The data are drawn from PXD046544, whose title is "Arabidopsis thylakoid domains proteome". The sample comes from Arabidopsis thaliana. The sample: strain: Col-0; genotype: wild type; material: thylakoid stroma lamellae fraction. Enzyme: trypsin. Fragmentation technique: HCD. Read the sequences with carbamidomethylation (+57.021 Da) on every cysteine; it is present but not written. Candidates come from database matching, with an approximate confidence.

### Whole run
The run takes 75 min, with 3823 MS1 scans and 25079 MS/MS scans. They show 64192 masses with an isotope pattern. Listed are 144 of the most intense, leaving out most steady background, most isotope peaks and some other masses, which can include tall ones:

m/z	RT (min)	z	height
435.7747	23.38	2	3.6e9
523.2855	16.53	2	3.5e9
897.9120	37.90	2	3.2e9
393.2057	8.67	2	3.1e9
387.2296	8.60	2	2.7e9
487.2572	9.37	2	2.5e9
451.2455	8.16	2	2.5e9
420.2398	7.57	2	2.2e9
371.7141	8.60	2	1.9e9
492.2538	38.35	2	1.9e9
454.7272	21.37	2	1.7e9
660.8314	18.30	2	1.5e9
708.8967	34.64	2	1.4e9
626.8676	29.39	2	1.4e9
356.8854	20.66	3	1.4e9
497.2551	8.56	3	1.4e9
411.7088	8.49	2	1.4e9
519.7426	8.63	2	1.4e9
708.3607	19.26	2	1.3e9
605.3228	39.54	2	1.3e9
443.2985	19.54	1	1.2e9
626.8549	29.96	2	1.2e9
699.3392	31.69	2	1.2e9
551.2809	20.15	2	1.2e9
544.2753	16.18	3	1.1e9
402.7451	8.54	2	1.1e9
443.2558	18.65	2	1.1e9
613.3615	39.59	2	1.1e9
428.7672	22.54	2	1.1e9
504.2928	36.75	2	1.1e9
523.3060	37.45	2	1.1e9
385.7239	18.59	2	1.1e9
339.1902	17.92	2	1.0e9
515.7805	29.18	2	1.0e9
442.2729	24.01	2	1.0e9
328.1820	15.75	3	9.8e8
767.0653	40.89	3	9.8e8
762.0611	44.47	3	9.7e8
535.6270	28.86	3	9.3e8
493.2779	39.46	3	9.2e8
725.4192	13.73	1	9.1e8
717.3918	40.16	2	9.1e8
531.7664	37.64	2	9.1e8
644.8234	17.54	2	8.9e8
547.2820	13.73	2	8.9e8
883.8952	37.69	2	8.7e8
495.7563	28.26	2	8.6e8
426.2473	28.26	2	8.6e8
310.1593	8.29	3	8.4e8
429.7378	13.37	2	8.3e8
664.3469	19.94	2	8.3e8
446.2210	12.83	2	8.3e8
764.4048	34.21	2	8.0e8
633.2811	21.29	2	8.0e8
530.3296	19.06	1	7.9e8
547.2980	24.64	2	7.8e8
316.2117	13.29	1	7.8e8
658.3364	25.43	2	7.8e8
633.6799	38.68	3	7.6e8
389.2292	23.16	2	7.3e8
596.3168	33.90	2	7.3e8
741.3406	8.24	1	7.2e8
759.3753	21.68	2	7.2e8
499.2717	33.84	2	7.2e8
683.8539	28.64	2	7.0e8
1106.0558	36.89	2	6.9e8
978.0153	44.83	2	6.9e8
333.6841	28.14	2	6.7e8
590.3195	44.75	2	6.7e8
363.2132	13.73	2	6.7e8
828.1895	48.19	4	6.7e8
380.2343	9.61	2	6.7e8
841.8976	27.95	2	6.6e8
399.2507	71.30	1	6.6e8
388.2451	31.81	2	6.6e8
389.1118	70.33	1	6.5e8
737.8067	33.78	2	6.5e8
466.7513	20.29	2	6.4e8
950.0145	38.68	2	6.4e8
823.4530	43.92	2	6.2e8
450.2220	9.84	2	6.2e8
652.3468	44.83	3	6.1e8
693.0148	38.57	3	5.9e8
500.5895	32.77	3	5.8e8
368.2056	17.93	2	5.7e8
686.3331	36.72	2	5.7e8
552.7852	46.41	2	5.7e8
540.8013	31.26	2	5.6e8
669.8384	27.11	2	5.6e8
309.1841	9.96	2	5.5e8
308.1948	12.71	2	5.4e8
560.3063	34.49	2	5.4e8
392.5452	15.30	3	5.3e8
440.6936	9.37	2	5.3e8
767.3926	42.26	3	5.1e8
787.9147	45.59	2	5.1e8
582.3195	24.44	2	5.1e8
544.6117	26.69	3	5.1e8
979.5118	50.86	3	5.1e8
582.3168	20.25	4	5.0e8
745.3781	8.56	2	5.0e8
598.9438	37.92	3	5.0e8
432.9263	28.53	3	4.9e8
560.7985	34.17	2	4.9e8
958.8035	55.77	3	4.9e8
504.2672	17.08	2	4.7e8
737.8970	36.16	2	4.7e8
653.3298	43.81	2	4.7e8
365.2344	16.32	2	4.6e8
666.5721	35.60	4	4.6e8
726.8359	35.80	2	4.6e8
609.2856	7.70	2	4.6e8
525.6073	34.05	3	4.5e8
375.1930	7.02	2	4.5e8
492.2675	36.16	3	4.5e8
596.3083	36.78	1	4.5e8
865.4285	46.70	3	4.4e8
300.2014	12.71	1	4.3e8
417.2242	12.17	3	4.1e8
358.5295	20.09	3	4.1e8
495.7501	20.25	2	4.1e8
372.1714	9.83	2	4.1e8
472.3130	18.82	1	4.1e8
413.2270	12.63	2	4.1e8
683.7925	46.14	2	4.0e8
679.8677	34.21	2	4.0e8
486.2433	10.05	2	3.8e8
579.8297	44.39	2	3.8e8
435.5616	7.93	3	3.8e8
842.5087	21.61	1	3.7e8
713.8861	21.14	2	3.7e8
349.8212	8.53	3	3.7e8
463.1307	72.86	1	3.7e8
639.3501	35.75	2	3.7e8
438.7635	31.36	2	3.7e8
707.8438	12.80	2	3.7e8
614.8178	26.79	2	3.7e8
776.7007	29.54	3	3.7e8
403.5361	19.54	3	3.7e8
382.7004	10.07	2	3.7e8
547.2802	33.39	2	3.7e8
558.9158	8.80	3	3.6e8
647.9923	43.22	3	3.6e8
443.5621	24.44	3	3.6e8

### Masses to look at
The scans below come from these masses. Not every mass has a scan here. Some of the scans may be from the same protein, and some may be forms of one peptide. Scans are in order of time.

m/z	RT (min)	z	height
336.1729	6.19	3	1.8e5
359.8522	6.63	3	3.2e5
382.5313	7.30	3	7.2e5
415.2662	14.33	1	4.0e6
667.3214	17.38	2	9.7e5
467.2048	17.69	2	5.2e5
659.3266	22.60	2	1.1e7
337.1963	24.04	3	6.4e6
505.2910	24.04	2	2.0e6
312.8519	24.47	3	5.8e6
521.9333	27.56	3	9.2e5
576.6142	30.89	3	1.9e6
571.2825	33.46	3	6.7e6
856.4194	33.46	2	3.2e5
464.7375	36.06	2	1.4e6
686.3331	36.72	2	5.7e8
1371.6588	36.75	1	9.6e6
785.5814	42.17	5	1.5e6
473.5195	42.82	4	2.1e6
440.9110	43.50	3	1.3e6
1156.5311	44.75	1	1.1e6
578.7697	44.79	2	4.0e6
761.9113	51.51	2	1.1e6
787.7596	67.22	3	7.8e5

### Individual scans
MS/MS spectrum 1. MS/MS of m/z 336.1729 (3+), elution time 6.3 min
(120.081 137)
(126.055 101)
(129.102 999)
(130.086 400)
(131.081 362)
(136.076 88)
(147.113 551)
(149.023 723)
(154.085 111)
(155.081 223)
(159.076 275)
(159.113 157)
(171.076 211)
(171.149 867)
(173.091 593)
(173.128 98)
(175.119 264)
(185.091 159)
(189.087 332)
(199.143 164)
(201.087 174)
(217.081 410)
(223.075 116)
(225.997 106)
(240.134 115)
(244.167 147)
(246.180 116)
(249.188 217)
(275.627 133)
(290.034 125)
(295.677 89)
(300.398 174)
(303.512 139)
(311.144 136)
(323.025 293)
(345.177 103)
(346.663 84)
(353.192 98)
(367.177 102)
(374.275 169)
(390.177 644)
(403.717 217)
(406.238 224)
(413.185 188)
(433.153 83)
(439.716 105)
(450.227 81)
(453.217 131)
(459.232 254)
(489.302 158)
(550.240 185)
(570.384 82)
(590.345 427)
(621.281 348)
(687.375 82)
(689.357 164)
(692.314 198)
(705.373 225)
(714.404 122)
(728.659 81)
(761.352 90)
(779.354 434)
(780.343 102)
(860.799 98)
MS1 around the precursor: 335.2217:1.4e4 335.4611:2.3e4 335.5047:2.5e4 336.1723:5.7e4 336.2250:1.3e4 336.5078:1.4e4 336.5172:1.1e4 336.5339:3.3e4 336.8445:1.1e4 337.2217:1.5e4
Ion assignments: y1-H2O 129.102 | y1-NH3 130.086 | y1 147.113 | a2 173.091 | b2 201.087 | y2 246.180 | y5++ 295.677 | internal TDK 345.177 | y6++ 353.192 | y3 374.275 | y7++ 403.717 | internal TDTD 433.153 | y8-H2O++ 459.232 | y4 489.302 | y5 590.345 | y6-H2O 687.375 | y6 705.373
Possible identities:
1. AETDTDKVK [firm, 99%]

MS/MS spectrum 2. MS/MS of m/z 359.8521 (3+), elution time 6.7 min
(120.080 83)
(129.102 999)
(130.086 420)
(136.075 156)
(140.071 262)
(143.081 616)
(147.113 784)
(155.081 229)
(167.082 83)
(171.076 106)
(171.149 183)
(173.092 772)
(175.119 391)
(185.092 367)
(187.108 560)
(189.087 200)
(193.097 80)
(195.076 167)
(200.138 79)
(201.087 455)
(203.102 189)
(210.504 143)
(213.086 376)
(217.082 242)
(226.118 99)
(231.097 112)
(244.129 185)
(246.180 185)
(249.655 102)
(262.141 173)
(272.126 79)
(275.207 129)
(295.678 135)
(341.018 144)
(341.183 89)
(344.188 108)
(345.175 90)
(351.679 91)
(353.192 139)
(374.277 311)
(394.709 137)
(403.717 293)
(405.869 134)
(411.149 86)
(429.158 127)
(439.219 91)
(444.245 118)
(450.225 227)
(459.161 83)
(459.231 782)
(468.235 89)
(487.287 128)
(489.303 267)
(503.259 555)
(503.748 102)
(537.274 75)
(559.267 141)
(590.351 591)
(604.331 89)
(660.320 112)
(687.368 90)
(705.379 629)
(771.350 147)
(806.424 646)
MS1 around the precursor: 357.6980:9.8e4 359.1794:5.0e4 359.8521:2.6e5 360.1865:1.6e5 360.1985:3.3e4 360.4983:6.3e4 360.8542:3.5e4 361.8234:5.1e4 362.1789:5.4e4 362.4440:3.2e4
Compared with scan 1, the neutral mass is about 71.04 Da heavier. Shared peaks include scan 1's y2, y3, y4, y5, y5++, y6, y6++ and y7++. Moved by the same mass: that scan's b2 to 272.126 (b3 here).
Ion assignments: y1-H2O 129.102 | y1-NH3 130.086 | b2 143.081 | y1 147.113 | internal AE-CO 173.092 | internal TD-CO 189.087 | internal AE 201.087 | internal ET-CO 203.102 | internal ET-H2O 213.086 | internal TD 217.082 | internal ET 231.097 | a3 244.129 | y2 246.180 | b3 272.126 | y5++ 295.678 | y6-H2O++ 344.188 | internal TDK 345.175 | y6++ 353.192 | y3 374.277 | y7-H2O++ 394.709 | y7++ 403.717 | internal TDKV 444.245 | y8-H2O++ 459.231 | y8++ 468.235 | y4 489.303 | y5 590.351 | y6-H2O 687.368 | y6 705.379 | y7 806.424
Possible identities:
1. AAETDTDKVK [firm, 99%]

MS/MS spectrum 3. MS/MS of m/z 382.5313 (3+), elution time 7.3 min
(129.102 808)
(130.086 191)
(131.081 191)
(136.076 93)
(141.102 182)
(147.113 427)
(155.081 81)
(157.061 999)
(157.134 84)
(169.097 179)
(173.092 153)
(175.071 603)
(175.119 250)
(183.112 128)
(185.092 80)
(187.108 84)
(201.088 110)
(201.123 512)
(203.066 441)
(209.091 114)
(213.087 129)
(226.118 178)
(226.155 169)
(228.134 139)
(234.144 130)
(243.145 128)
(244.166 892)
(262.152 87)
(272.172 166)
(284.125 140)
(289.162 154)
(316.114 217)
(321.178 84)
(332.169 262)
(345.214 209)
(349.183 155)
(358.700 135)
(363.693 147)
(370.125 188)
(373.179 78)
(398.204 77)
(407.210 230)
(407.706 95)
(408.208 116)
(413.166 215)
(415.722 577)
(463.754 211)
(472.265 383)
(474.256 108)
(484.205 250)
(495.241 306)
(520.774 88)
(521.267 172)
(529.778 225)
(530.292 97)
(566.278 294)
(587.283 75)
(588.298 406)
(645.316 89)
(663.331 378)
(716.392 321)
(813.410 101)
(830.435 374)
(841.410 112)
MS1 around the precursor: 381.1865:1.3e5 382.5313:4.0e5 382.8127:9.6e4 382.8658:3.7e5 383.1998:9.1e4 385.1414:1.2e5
Ion assignments: y1-H2O 129.102 | y1-NH3 130.086 | y1 147.113 | a2 175.071 | b2 203.066 | y2-H2O 226.155 | internal IN 228.134 | internal NK 243.145 | y2 244.166 | y3 345.214 | y6++ 358.700 | y7-NH3++ 407.210 | b4-NH3 413.166 | y7++ 415.722 | y8-NH3++ 463.754 | y8++ 472.265 | y4 474.256 | y9-H2O++ 520.774 | y9-NH3++ 521.267 | y9++ 529.778 | y5 588.298 | y6 716.392 | y7-NH3 813.410 | y7 830.435
Possible identities:
1. SDINKNETPK [firm, 99%]

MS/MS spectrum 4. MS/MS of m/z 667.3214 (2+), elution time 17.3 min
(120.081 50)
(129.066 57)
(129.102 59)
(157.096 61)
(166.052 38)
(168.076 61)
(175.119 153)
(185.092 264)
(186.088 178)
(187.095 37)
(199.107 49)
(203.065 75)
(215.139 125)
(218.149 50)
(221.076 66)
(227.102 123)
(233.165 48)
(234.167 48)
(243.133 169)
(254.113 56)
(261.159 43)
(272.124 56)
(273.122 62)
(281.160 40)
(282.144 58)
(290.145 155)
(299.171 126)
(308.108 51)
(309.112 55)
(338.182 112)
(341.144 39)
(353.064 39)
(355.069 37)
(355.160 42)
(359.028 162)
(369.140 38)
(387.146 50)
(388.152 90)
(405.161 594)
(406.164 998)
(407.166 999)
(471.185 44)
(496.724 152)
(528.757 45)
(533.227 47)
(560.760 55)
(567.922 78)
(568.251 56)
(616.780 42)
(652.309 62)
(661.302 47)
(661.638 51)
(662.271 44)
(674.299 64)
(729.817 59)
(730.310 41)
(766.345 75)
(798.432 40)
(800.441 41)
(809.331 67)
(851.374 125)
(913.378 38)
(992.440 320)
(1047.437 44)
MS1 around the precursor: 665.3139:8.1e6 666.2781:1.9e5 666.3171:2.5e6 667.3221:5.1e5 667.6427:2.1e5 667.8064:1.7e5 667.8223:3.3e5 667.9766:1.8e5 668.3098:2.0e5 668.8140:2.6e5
Ion assignments: y1 175.119 | a2 215.139 | b2 243.133 | y2 338.182 | y8++ 496.724 | y5 652.309 | y6 766.345 | y8 992.440
Possible identities:
1. EIVPENP(+15.99)NSYR [fair, 65%]

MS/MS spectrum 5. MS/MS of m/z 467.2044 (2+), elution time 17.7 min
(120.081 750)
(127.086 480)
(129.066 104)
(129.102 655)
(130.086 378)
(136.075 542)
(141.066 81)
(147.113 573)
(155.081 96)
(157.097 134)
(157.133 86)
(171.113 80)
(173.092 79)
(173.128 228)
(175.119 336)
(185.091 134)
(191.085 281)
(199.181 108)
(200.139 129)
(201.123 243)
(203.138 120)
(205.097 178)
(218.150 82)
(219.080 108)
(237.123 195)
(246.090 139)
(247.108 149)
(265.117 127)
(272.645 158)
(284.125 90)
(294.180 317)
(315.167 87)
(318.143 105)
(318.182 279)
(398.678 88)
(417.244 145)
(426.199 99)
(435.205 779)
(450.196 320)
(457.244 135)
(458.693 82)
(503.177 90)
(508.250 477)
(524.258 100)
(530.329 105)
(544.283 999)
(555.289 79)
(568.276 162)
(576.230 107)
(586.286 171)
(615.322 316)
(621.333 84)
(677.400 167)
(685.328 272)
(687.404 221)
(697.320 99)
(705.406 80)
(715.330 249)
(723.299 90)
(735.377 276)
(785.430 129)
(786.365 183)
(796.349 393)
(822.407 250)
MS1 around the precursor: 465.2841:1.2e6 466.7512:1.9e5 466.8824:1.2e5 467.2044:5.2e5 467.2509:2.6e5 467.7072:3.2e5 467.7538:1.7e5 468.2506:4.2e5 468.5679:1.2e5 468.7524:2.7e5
Ion assignments: imm. F 120.081 | y1-H2O 129.102 | y1-NH3 130.086 | imm. Y 136.075 | y1 147.113 | b2-CH4SO 155.081 | a2 191.085 | b2 219.080 | b3-CH4SO 284.125 | y2 294.180 | precursor-CH4SO++ 435.205 | y3 457.244 | precursor-NH3++ 458.693 | y4-H2O 568.276 | b5-CH4SO 576.230 | y4 586.286 | y5-H2O 697.320 | y5 715.330 | b6-CH4SO 723.299 | y6 786.365
Possible identities:
1. M(+15.99)AEEYFK [firm, 99%]

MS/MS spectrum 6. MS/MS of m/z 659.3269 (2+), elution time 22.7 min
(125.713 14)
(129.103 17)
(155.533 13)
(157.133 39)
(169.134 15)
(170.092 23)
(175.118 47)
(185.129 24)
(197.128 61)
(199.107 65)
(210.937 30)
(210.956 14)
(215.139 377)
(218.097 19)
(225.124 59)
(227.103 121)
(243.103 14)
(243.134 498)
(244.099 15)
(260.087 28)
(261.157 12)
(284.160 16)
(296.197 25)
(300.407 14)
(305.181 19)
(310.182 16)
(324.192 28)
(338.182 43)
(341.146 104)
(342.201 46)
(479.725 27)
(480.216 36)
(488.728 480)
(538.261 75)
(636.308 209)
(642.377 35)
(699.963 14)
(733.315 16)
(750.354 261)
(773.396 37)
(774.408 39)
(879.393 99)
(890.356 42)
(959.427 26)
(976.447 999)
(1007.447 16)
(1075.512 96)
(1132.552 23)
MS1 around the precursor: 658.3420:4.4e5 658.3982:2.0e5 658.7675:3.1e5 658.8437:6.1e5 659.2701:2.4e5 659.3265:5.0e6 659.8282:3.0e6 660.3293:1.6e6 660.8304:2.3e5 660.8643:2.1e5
Ion assignments: internal VP-CO 169.134 | y1 175.118 | internal VP 197.128 | internal PE-CO 199.107 | a2 215.139 | b2-H2O 225.124 | internal PE 227.103 | b2 243.134 | b3-H2O 324.192 | y2 338.182 | internal PEN 341.146 | b3 342.201 | y8-H2O++ 479.725 | y8-NH3++ 480.216 | y8++ 488.728 | y9++ 538.261 | y5 636.308 | y6 750.354 | y7 879.393 | y8-NH3 959.427 | y8 976.447 | y9 1075.512
Possible identities:
1. EIVPENPNSYR [firm, 99%]

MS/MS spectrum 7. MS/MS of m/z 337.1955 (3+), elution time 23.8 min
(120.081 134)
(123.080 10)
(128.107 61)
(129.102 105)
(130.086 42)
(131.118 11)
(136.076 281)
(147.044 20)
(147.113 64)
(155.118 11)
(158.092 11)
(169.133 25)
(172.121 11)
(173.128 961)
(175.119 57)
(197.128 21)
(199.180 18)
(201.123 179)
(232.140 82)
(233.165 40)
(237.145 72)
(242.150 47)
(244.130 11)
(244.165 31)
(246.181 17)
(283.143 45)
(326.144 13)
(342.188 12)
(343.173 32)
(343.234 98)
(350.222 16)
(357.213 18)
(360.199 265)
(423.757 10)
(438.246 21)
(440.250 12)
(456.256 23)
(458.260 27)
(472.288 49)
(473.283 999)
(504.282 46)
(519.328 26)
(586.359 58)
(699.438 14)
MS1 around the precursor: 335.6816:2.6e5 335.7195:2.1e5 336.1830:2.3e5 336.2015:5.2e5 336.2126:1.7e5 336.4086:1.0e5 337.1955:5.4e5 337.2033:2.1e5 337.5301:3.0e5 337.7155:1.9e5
Ion assignments: imm. F 120.081 | y1-H2O 129.102 | y1-NH3 130.086 | imm. Y 136.076 | y1 147.113 | y3++ 172.121 | y2 246.181 | a2 283.143 | y3 343.234 | y6++ 350.222 | internal LKD 357.213 | y7++ 423.757 | y4-H2O 440.250 | y4 458.260 | internal FLKD 504.282 | y5 586.359 | y6 699.438
Possible identities:
1. YFLKDPVK [firm, 99%]

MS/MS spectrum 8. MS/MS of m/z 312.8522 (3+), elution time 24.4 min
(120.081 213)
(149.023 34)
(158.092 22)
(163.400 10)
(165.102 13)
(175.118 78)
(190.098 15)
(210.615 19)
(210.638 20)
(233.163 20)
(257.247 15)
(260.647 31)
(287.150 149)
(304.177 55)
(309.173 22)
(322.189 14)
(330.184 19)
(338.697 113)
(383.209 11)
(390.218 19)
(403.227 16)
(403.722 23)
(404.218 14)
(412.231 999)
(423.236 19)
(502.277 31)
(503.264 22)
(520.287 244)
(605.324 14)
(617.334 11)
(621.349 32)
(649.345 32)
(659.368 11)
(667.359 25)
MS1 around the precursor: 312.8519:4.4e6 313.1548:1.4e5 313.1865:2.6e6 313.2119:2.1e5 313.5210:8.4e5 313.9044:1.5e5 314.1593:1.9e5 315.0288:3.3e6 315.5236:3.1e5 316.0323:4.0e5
Ion assignments: imm. F 120.081 | y1-NH3 158.092 | y1 175.118 | a2 233.163 | y4++ 260.647 | y2-H2O 304.177 | y2 322.189 | y5-NH3++ 330.184 | y5++ 338.697 | y6-H2O++ 403.227 | y6-NH3++ 403.722 | y6++ 412.231 | y3 423.236 | y4-H2O 502.277 | y4-NH3 503.264 | y4 520.287 | y5-NH3 659.368
Possible identities:
1. LFRPTFR [firm, 99%]

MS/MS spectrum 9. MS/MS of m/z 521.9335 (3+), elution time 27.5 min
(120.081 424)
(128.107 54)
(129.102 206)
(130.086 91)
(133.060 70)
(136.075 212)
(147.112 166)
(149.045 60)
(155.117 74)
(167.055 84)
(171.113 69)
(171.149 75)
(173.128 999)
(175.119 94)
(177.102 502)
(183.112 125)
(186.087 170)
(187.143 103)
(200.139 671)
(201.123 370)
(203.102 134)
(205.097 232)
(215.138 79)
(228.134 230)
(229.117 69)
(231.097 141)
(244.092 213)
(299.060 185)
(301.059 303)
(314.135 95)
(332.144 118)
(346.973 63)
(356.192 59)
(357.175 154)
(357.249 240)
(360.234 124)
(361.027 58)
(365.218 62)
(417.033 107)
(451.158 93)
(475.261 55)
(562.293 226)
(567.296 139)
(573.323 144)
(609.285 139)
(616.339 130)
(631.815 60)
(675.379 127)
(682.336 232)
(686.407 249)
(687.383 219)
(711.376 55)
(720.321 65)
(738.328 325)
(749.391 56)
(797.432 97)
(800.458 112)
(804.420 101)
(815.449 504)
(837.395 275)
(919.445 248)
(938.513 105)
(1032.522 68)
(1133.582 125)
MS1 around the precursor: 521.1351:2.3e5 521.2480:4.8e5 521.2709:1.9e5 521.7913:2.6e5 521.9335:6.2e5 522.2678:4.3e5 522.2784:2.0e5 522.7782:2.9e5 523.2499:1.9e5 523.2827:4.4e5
Ion assignments: y1-H2O 129.102 | y1-NH3 130.086 | y1 147.112 | a2 173.128 | b2-H2O 183.112 | b2 201.123 | internal TET-H2O 314.135 | internal TET 332.144 | y3 360.234 | y4 475.261 | y5 562.293 | y10++ 567.296 | y11++ 631.815 | y6 675.379 | y12++ 682.336 | y7 804.420 | y8 919.445 | y9 1032.522 | y10 1133.582
Possible identities:
1. TVTETIDEISDGRK [firm, 99%]

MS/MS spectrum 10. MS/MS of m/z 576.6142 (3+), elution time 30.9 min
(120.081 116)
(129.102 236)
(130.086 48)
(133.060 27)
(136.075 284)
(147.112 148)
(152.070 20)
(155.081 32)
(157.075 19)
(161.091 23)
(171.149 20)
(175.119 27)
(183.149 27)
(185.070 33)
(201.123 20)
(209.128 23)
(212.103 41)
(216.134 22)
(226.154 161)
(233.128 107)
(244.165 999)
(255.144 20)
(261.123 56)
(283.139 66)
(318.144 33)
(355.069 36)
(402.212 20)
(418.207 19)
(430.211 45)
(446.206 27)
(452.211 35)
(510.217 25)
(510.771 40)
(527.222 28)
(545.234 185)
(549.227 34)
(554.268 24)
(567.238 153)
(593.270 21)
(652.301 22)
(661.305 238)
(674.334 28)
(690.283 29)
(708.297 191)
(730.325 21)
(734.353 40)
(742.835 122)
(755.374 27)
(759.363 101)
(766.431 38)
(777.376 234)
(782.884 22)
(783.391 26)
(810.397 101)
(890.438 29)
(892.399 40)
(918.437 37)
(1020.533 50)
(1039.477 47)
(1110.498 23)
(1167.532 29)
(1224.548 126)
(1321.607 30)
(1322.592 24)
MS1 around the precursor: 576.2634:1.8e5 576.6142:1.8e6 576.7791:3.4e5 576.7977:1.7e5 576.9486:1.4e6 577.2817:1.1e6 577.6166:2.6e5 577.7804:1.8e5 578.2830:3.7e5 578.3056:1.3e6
Ion assignments: none made
Possible identities: no reliable match

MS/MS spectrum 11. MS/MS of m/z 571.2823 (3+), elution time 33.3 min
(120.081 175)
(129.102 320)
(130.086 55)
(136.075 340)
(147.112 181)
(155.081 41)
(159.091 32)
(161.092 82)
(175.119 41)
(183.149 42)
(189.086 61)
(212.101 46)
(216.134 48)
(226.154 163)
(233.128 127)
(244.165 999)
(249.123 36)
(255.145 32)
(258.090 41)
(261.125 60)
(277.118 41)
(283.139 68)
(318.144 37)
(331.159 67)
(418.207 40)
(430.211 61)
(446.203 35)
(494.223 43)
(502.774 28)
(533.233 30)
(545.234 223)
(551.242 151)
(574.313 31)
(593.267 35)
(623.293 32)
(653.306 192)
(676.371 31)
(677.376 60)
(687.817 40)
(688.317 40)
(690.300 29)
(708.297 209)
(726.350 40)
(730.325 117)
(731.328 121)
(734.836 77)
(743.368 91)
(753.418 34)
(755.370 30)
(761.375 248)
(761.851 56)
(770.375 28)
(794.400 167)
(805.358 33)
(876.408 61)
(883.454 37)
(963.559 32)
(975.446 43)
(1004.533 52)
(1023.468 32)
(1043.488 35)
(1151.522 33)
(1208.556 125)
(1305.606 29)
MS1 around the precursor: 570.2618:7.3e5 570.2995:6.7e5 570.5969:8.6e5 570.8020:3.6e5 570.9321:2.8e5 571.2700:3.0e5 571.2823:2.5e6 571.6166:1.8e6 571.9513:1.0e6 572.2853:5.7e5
Ion assignments: imm. F 120.081 | y1-H2O 129.102 | y1-NH3 130.086 | imm. Y 136.075 | y1 147.112 | internal PG 155.081 | internal PGG 212.101 | internal SK 216.134 | y2-H2O 226.154 | a2 233.128 | y2 244.165 | b2 261.125 | internal PGGA 283.139 | b3 318.144 | internal SKD 331.159 | a5 418.207 | b5 446.203 | internal YSKD 494.223 | y9++ 502.774 | internal PGGAFD 545.234 | y5 574.313 | b6 593.267 | b7-H2O 690.300 | b7 708.297 | y14++ 726.350 | b14++ 734.836 | y7 794.400 | b8 805.358 | b10 975.446 | y9 1004.533
Possible identities:
1. YPGGAFDPLGYSKDPK [firm, 98%]

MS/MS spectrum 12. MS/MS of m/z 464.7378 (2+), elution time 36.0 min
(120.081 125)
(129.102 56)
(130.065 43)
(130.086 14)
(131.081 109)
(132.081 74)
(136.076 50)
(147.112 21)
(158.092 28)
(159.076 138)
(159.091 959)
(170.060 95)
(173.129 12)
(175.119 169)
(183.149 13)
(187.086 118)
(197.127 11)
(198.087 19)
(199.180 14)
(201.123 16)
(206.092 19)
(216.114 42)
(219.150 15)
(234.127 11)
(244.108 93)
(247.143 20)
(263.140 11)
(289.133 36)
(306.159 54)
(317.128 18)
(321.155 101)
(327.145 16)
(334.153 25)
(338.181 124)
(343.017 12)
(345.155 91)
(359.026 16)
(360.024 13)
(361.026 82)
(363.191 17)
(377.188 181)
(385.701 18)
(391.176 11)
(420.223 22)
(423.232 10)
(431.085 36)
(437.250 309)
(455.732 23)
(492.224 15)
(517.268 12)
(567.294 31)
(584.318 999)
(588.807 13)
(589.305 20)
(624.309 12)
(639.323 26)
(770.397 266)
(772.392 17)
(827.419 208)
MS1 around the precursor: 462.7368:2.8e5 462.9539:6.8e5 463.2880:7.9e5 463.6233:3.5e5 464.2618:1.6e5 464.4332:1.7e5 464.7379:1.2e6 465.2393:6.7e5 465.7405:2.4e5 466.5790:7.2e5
Ion assignments: none made
Possible identities: not identified

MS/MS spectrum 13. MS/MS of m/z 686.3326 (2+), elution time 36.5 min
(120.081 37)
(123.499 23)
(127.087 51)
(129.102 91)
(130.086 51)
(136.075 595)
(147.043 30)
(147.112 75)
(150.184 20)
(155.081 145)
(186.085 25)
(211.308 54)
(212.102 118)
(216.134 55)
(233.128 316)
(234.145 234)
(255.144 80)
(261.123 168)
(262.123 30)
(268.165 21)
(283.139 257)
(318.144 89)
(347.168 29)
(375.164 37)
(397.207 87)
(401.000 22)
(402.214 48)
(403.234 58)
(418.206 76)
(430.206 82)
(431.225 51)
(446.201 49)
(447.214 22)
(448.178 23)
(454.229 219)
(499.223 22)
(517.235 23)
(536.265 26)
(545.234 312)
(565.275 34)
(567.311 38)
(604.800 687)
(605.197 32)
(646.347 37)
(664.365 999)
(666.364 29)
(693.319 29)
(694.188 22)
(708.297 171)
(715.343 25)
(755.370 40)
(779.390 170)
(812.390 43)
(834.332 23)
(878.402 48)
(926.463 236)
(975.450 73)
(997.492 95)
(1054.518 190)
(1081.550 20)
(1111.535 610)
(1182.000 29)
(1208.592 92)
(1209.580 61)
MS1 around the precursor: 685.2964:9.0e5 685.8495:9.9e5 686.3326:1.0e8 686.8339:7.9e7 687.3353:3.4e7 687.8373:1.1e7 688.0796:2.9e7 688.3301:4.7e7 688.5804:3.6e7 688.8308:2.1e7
Against scan 11, the neutral mass is about 340.17 Da lighter. Shared peaks include that scan's b2, b3, b5, b7, b10 and y1. Moved by the same mass: that scan's y5 to 234.145 (y2 here), y7 to 454.229 (y4 here), y9 to 664.365 (y6 here).
Ion assignments: imm. F 120.081 | internal PG-CO 127.087 | y1-H2O 129.102 | y1-NH3 130.086 | imm. Y 136.075 | y1 147.112 | internal PG 155.081 | internal GGA 186.085 | internal PGG 212.102 | y2-H2O 216.134 | a2 233.128 | y2 234.145 | b2 261.123 | internal PLG 268.165 | internal PGGA 283.139 | b3 318.144 | a4 347.168 | b4 375.164 | y3 397.207 | a5 418.206 | internal PGGAF 430.206 | internal PLGY 431.225 | b5 446.201 | y4 454.229 | internal PGGAFD 545.234 | y5 567.311 | y12++ 604.800 | y6-H2O 646.347 | y6 664.365 | b7 708.297 | y7 779.390 | y8 926.463 | b10 975.450 | y9 997.492 | y10 1054.518 | y11 1111.535 | y12 1208.592
Possible identities:
1. YPGGAFDPLGYSK [firm, 99%]

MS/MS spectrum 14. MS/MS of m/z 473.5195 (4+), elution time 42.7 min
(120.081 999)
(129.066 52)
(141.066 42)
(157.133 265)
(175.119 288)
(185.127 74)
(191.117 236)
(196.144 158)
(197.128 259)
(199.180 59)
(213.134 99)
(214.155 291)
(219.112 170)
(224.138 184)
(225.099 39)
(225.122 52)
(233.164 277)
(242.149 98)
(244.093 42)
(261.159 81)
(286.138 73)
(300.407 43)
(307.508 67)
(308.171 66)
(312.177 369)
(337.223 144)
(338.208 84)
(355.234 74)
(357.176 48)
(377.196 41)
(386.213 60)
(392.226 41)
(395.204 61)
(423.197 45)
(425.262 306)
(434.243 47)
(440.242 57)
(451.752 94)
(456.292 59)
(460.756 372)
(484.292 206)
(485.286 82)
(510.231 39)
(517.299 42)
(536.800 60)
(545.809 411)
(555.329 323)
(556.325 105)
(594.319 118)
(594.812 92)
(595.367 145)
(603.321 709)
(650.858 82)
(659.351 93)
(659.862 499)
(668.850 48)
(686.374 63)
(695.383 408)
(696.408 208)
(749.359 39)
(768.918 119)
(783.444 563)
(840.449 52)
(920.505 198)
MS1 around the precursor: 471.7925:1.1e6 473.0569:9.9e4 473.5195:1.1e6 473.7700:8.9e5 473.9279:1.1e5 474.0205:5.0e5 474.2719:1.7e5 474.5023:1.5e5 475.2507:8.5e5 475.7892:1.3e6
Ion assignments: imm. F 120.081 | internal AL-CO 157.133 | y1 175.119 | internal AL 185.127 | internal FA-CO 191.117 | y3++ 213.134 | a2 214.155 | internal FA 219.112 | b2-H2O 224.138 | internal HS 225.099 | b2-NH3 225.122 | b2 242.149 | y4-NH3++ 261.159 | internal LDG 286.138 | y8+++ 307.508 | internal GLH 308.171 | y2 312.177 | b3-H2O 337.223 | b3-NH3 338.208 | b3 355.234 | internal ALDG 357.176 | y7++ 392.226 | internal GLHS 395.204 | internal DGLH 423.197 | y3 425.262 | y12+++ 440.242 | y8-H2O++ 451.752 | y8++ 460.756 | b4-H2O 484.292 | y9++ 517.299 | y10-H2O++ 536.800 | y10++ 545.809 | b5-H2O 555.329 | y11-H2O++ 594.319 | y11-NH3++ 594.812 | y5 595.367 | y11++ 603.321 | y12-H2O++ 650.858 | y12++ 659.862 | b13-NH3++ 668.850 | y13-H2O++ 686.374 | y13++ 695.383 | y6 696.408 | y14++ 768.918 | y7 783.444 | y8 920.505
Possible identities:
1. QLLFALDGLHSTGIIHR [firm, 99%]

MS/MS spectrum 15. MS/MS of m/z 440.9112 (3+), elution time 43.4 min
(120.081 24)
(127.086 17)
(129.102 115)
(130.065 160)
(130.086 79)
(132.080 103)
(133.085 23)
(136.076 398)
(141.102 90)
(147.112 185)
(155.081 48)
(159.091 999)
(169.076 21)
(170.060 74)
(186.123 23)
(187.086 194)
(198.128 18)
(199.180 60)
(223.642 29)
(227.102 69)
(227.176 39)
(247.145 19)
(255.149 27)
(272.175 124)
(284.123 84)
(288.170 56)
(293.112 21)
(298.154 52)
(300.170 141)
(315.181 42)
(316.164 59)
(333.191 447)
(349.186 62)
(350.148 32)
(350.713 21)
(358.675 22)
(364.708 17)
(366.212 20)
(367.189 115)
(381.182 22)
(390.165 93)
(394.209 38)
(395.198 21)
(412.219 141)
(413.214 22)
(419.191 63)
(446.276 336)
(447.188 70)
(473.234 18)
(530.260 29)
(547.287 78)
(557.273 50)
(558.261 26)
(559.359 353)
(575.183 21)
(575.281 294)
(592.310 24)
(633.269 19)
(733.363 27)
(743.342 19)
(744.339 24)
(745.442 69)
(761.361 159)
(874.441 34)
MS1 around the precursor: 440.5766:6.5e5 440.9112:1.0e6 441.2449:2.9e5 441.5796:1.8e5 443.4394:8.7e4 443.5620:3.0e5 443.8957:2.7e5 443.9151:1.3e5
Ion assignments: internal GP-CO 127.086 | y1-H2O 129.102 | y1-NH3 130.086 | b3-H2O++ 133.085 | imm. Y 136.076 | y1 147.112 | internal GP 155.081 | imm. W 159.091 | b2 186.123 | internal LL-CO 199.180 | y3++ 223.642 | internal PE 227.102 | internal LL 227.176 | internal WL-CO 272.175 | internal GPE 284.123 | internal EY 293.112 | internal WL 300.170 | y2-H2O 315.181 | y2-NH3 316.164 | y2 333.191 | internal YW 350.148 | y5-NH3++ 364.708 | b6++ 381.182 | internal PEY 390.165 | b4-H2O 394.209 | b4 412.219 | y3 446.276 | internal GPEY 447.188 | a5 547.287 | b5-H2O 557.273 | y4 559.359 | b5 575.281 | a6 733.363 | b6-H2O 743.342 | b6-NH3 744.339 | y5 745.442 | b6 761.361 | b7 874.441
Possible identities:
1. KGPEYWLLWK with an M+1 precursor [firm, 99%]

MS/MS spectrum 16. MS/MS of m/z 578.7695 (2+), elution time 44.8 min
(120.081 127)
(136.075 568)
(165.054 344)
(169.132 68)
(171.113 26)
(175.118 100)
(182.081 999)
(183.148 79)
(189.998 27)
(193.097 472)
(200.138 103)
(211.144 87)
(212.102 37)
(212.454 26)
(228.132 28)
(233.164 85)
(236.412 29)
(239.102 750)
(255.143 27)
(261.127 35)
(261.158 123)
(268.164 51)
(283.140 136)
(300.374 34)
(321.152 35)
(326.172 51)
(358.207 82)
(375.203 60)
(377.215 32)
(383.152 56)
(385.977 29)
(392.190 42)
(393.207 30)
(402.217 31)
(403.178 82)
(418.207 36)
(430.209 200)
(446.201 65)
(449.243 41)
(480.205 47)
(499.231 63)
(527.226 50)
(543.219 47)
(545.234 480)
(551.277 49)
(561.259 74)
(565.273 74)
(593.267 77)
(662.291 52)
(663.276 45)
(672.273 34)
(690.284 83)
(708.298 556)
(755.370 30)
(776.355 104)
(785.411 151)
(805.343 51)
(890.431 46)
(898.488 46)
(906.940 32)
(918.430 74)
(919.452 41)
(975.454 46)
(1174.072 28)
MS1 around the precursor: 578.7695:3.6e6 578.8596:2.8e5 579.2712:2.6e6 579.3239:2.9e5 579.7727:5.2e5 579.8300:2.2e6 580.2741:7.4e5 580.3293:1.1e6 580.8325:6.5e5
Compared with scan 13, this peptide measures about 215.13 Da lighter. Recurring here: that scan's b2, b5, b7 and b10. Shifted by that mass: scan 13's y3 to 182.081 (y1 here), y4 to 239.102 (y2 here), y6 to 449.243 (y4 here).
Ion assignments: imm. F 120.081 | imm. Y 136.075 | internal LG 171.113 | y1 182.081 | internal PL-CO 183.148 | internal PL 211.144 | internal PGG 212.102 | y2 239.102 | b2 261.127 | internal PLG 268.164 | internal PGGA 283.140 | internal DPL 326.172 | a5 418.207 | internal PGGAF 430.209 | b5 446.201 | y4 449.243 | internal PGGAFD 545.234 | a6 565.273 | b6 593.267 | b7-H2O 690.284 | b7 708.298 | b8 805.343 | b9 918.430 | b10 975.454
Possible identities:
1. YPGGAFDPLGY [firm, 98%]

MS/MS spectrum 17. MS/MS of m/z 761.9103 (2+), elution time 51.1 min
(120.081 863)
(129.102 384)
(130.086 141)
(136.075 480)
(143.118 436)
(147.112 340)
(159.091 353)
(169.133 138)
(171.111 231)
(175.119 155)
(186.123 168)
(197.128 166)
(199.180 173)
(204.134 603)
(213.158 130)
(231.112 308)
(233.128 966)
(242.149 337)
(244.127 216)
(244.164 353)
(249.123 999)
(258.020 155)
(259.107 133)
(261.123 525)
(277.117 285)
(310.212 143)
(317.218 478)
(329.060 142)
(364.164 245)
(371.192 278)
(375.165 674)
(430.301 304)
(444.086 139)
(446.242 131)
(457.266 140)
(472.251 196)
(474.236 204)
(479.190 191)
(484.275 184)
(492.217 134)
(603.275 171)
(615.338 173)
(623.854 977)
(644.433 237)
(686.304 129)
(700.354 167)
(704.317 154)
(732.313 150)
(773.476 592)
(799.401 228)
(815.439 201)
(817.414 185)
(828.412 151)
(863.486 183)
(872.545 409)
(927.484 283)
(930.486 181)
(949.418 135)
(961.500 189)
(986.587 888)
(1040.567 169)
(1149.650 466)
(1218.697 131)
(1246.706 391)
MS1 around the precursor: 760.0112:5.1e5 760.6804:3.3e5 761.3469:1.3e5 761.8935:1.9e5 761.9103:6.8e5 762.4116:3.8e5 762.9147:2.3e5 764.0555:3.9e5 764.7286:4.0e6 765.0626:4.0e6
Ion assignments: imm. F 120.081 | y1-H2O 129.102 | y1-NH3 130.086 | imm. Y 136.075 | internal LG-CO 143.118 | y1 147.112 | internal LG 171.111 | y2-H2O 186.123 | y2 204.134 | internal PY-CO 233.128 | a2 249.123 | b2-H2O 259.107 | internal PY 261.123 | b2 277.117 | y3 317.218 | internal PYN 375.165 | y4 430.301 | internal ETII 457.266 | internal PYNV 474.236 | internal PYNVE 603.275 | y11-NH3++ 615.338 | y11++ 623.854 | y6 644.433 | y7 773.476 | y8 872.545 | y9 986.587 | y10 1149.650 | y11 1246.706
Possible identities:
1. EFPYNVETIILGK [firm, 99%]

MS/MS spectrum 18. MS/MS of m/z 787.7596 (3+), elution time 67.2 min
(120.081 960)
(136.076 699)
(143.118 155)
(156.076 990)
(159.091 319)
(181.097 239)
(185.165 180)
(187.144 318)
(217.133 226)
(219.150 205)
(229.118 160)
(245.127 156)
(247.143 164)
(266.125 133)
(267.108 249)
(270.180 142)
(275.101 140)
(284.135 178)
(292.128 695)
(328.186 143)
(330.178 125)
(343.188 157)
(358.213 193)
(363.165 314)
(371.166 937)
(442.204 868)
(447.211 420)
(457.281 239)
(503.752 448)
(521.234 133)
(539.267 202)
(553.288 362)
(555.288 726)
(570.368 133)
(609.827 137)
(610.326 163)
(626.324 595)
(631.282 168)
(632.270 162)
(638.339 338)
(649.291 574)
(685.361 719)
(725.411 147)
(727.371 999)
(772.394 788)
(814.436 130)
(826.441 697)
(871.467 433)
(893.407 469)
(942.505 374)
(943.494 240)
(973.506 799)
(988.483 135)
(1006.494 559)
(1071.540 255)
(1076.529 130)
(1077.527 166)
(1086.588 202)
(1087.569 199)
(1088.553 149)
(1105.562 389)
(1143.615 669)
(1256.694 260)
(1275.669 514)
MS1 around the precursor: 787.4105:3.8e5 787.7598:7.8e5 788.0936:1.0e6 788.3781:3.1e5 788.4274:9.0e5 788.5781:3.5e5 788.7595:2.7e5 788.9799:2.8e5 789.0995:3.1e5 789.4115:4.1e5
Ion assignments: imm. F 120.081 | imm. Y 136.076 | y1 156.076 | internal PF-CO 217.133 | internal FV-CO 219.150 | internal PF 245.127 | internal FV 247.143 | y2-H2O 266.125 | y2-NH3 267.108 | internal VLG 270.180 | b2-NH3 275.101 | y2 284.135 | b2 292.128 | internal PFL 358.213 | b3 363.165 | y3 371.166 | y4 442.204 | internal PFLV 457.281 | b5 521.234 | y5 555.288 | y6 626.324 | b6-H2O 631.282 | b6-NH3 632.270 | b6 649.291 | y7 727.371 | y8 826.441 | b8 893.407 | y9 973.506 | b9-H2O 988.483 | b9 1006.494 | y10 1086.588 | b10 1105.562 | y11 1143.615 | y12 1256.694 | b12 1275.669
Possible identities:
1. YQASAQPFLVLGIFVTALASQH [firm, 99%]

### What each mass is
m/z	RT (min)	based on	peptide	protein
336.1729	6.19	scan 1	AETDTDKVK	CHLG
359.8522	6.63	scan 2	AAETDTDKVK	CHLG
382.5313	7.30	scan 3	SDINKNETPK	At2g41040
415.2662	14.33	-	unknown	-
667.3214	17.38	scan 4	EIVPENP(+15.99)NSYR (uncertain)	RPL27, if the peptide is right
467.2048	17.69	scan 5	M(+15.99)AEEYFK	At2g41040
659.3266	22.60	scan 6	EIVPENPNSYR	RPL27
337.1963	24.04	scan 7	YFLKDPVK	CHLG
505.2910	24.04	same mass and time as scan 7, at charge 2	YFLKDPVK	CHLG
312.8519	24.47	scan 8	LFRPTFR	STN7
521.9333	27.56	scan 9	TVTETIDEISDGRK	STN7
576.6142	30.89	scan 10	unknown	-
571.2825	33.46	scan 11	YPGGAFDPLGYSKDPK	LHCA1
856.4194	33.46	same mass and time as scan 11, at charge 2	YPGGAFDPLGYSKDPK	LHCA1
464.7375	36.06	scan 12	unknown	-
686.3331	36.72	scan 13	YPGGAFDPLGYSK	LHCA1
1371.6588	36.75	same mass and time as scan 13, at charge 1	YPGGAFDPLGYSK	LHCA1
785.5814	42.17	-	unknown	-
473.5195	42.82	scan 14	QLLFALDGLHSTGIIHR	STN7
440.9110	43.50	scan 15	KGPEYWLLWK with an M+1 precursor	STN7
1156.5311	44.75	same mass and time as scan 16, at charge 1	YPGGAFDPLGY	LHCA1
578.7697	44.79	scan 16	YPGGAFDPLGY	LHCA1
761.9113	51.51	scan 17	EFPYNVETIILGK	STN7
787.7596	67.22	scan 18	YQASAQPFLVLGIFVTALASQH	CHLG

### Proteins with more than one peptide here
- Scans 1, 2, 7 and 18: 4 peptides of Chlorophyll synthase, chloroplastic (CHLG, Q38833). These scans cover residues 58-67, 354-361 and 366-387 of its 387 residues.
- Scans 3 and 5: 2 peptides of Uncharacterized methyltransferase At2g41040, chloroplastic (At2g41040, Q0WPT7). These scans cover residues 61-70 and 175-181 of its 352 residues.
- Scans 8, 9, 14, 15 and 17: 5 peptides of Serine/threonine-protein kinase STN7, chloroplastic (STN7, Q9S713). These scans cover residues 124-130, 205-214, 229-241, 262-278 and 537-550 of its 562 residues.
- Scans 11, 13 and 16: 3 peptides of Chlorophyll a-b binding protein 6, chloroplastic (LHCA1, Q01667). These scans cover residues 167-182 of its 241 residues.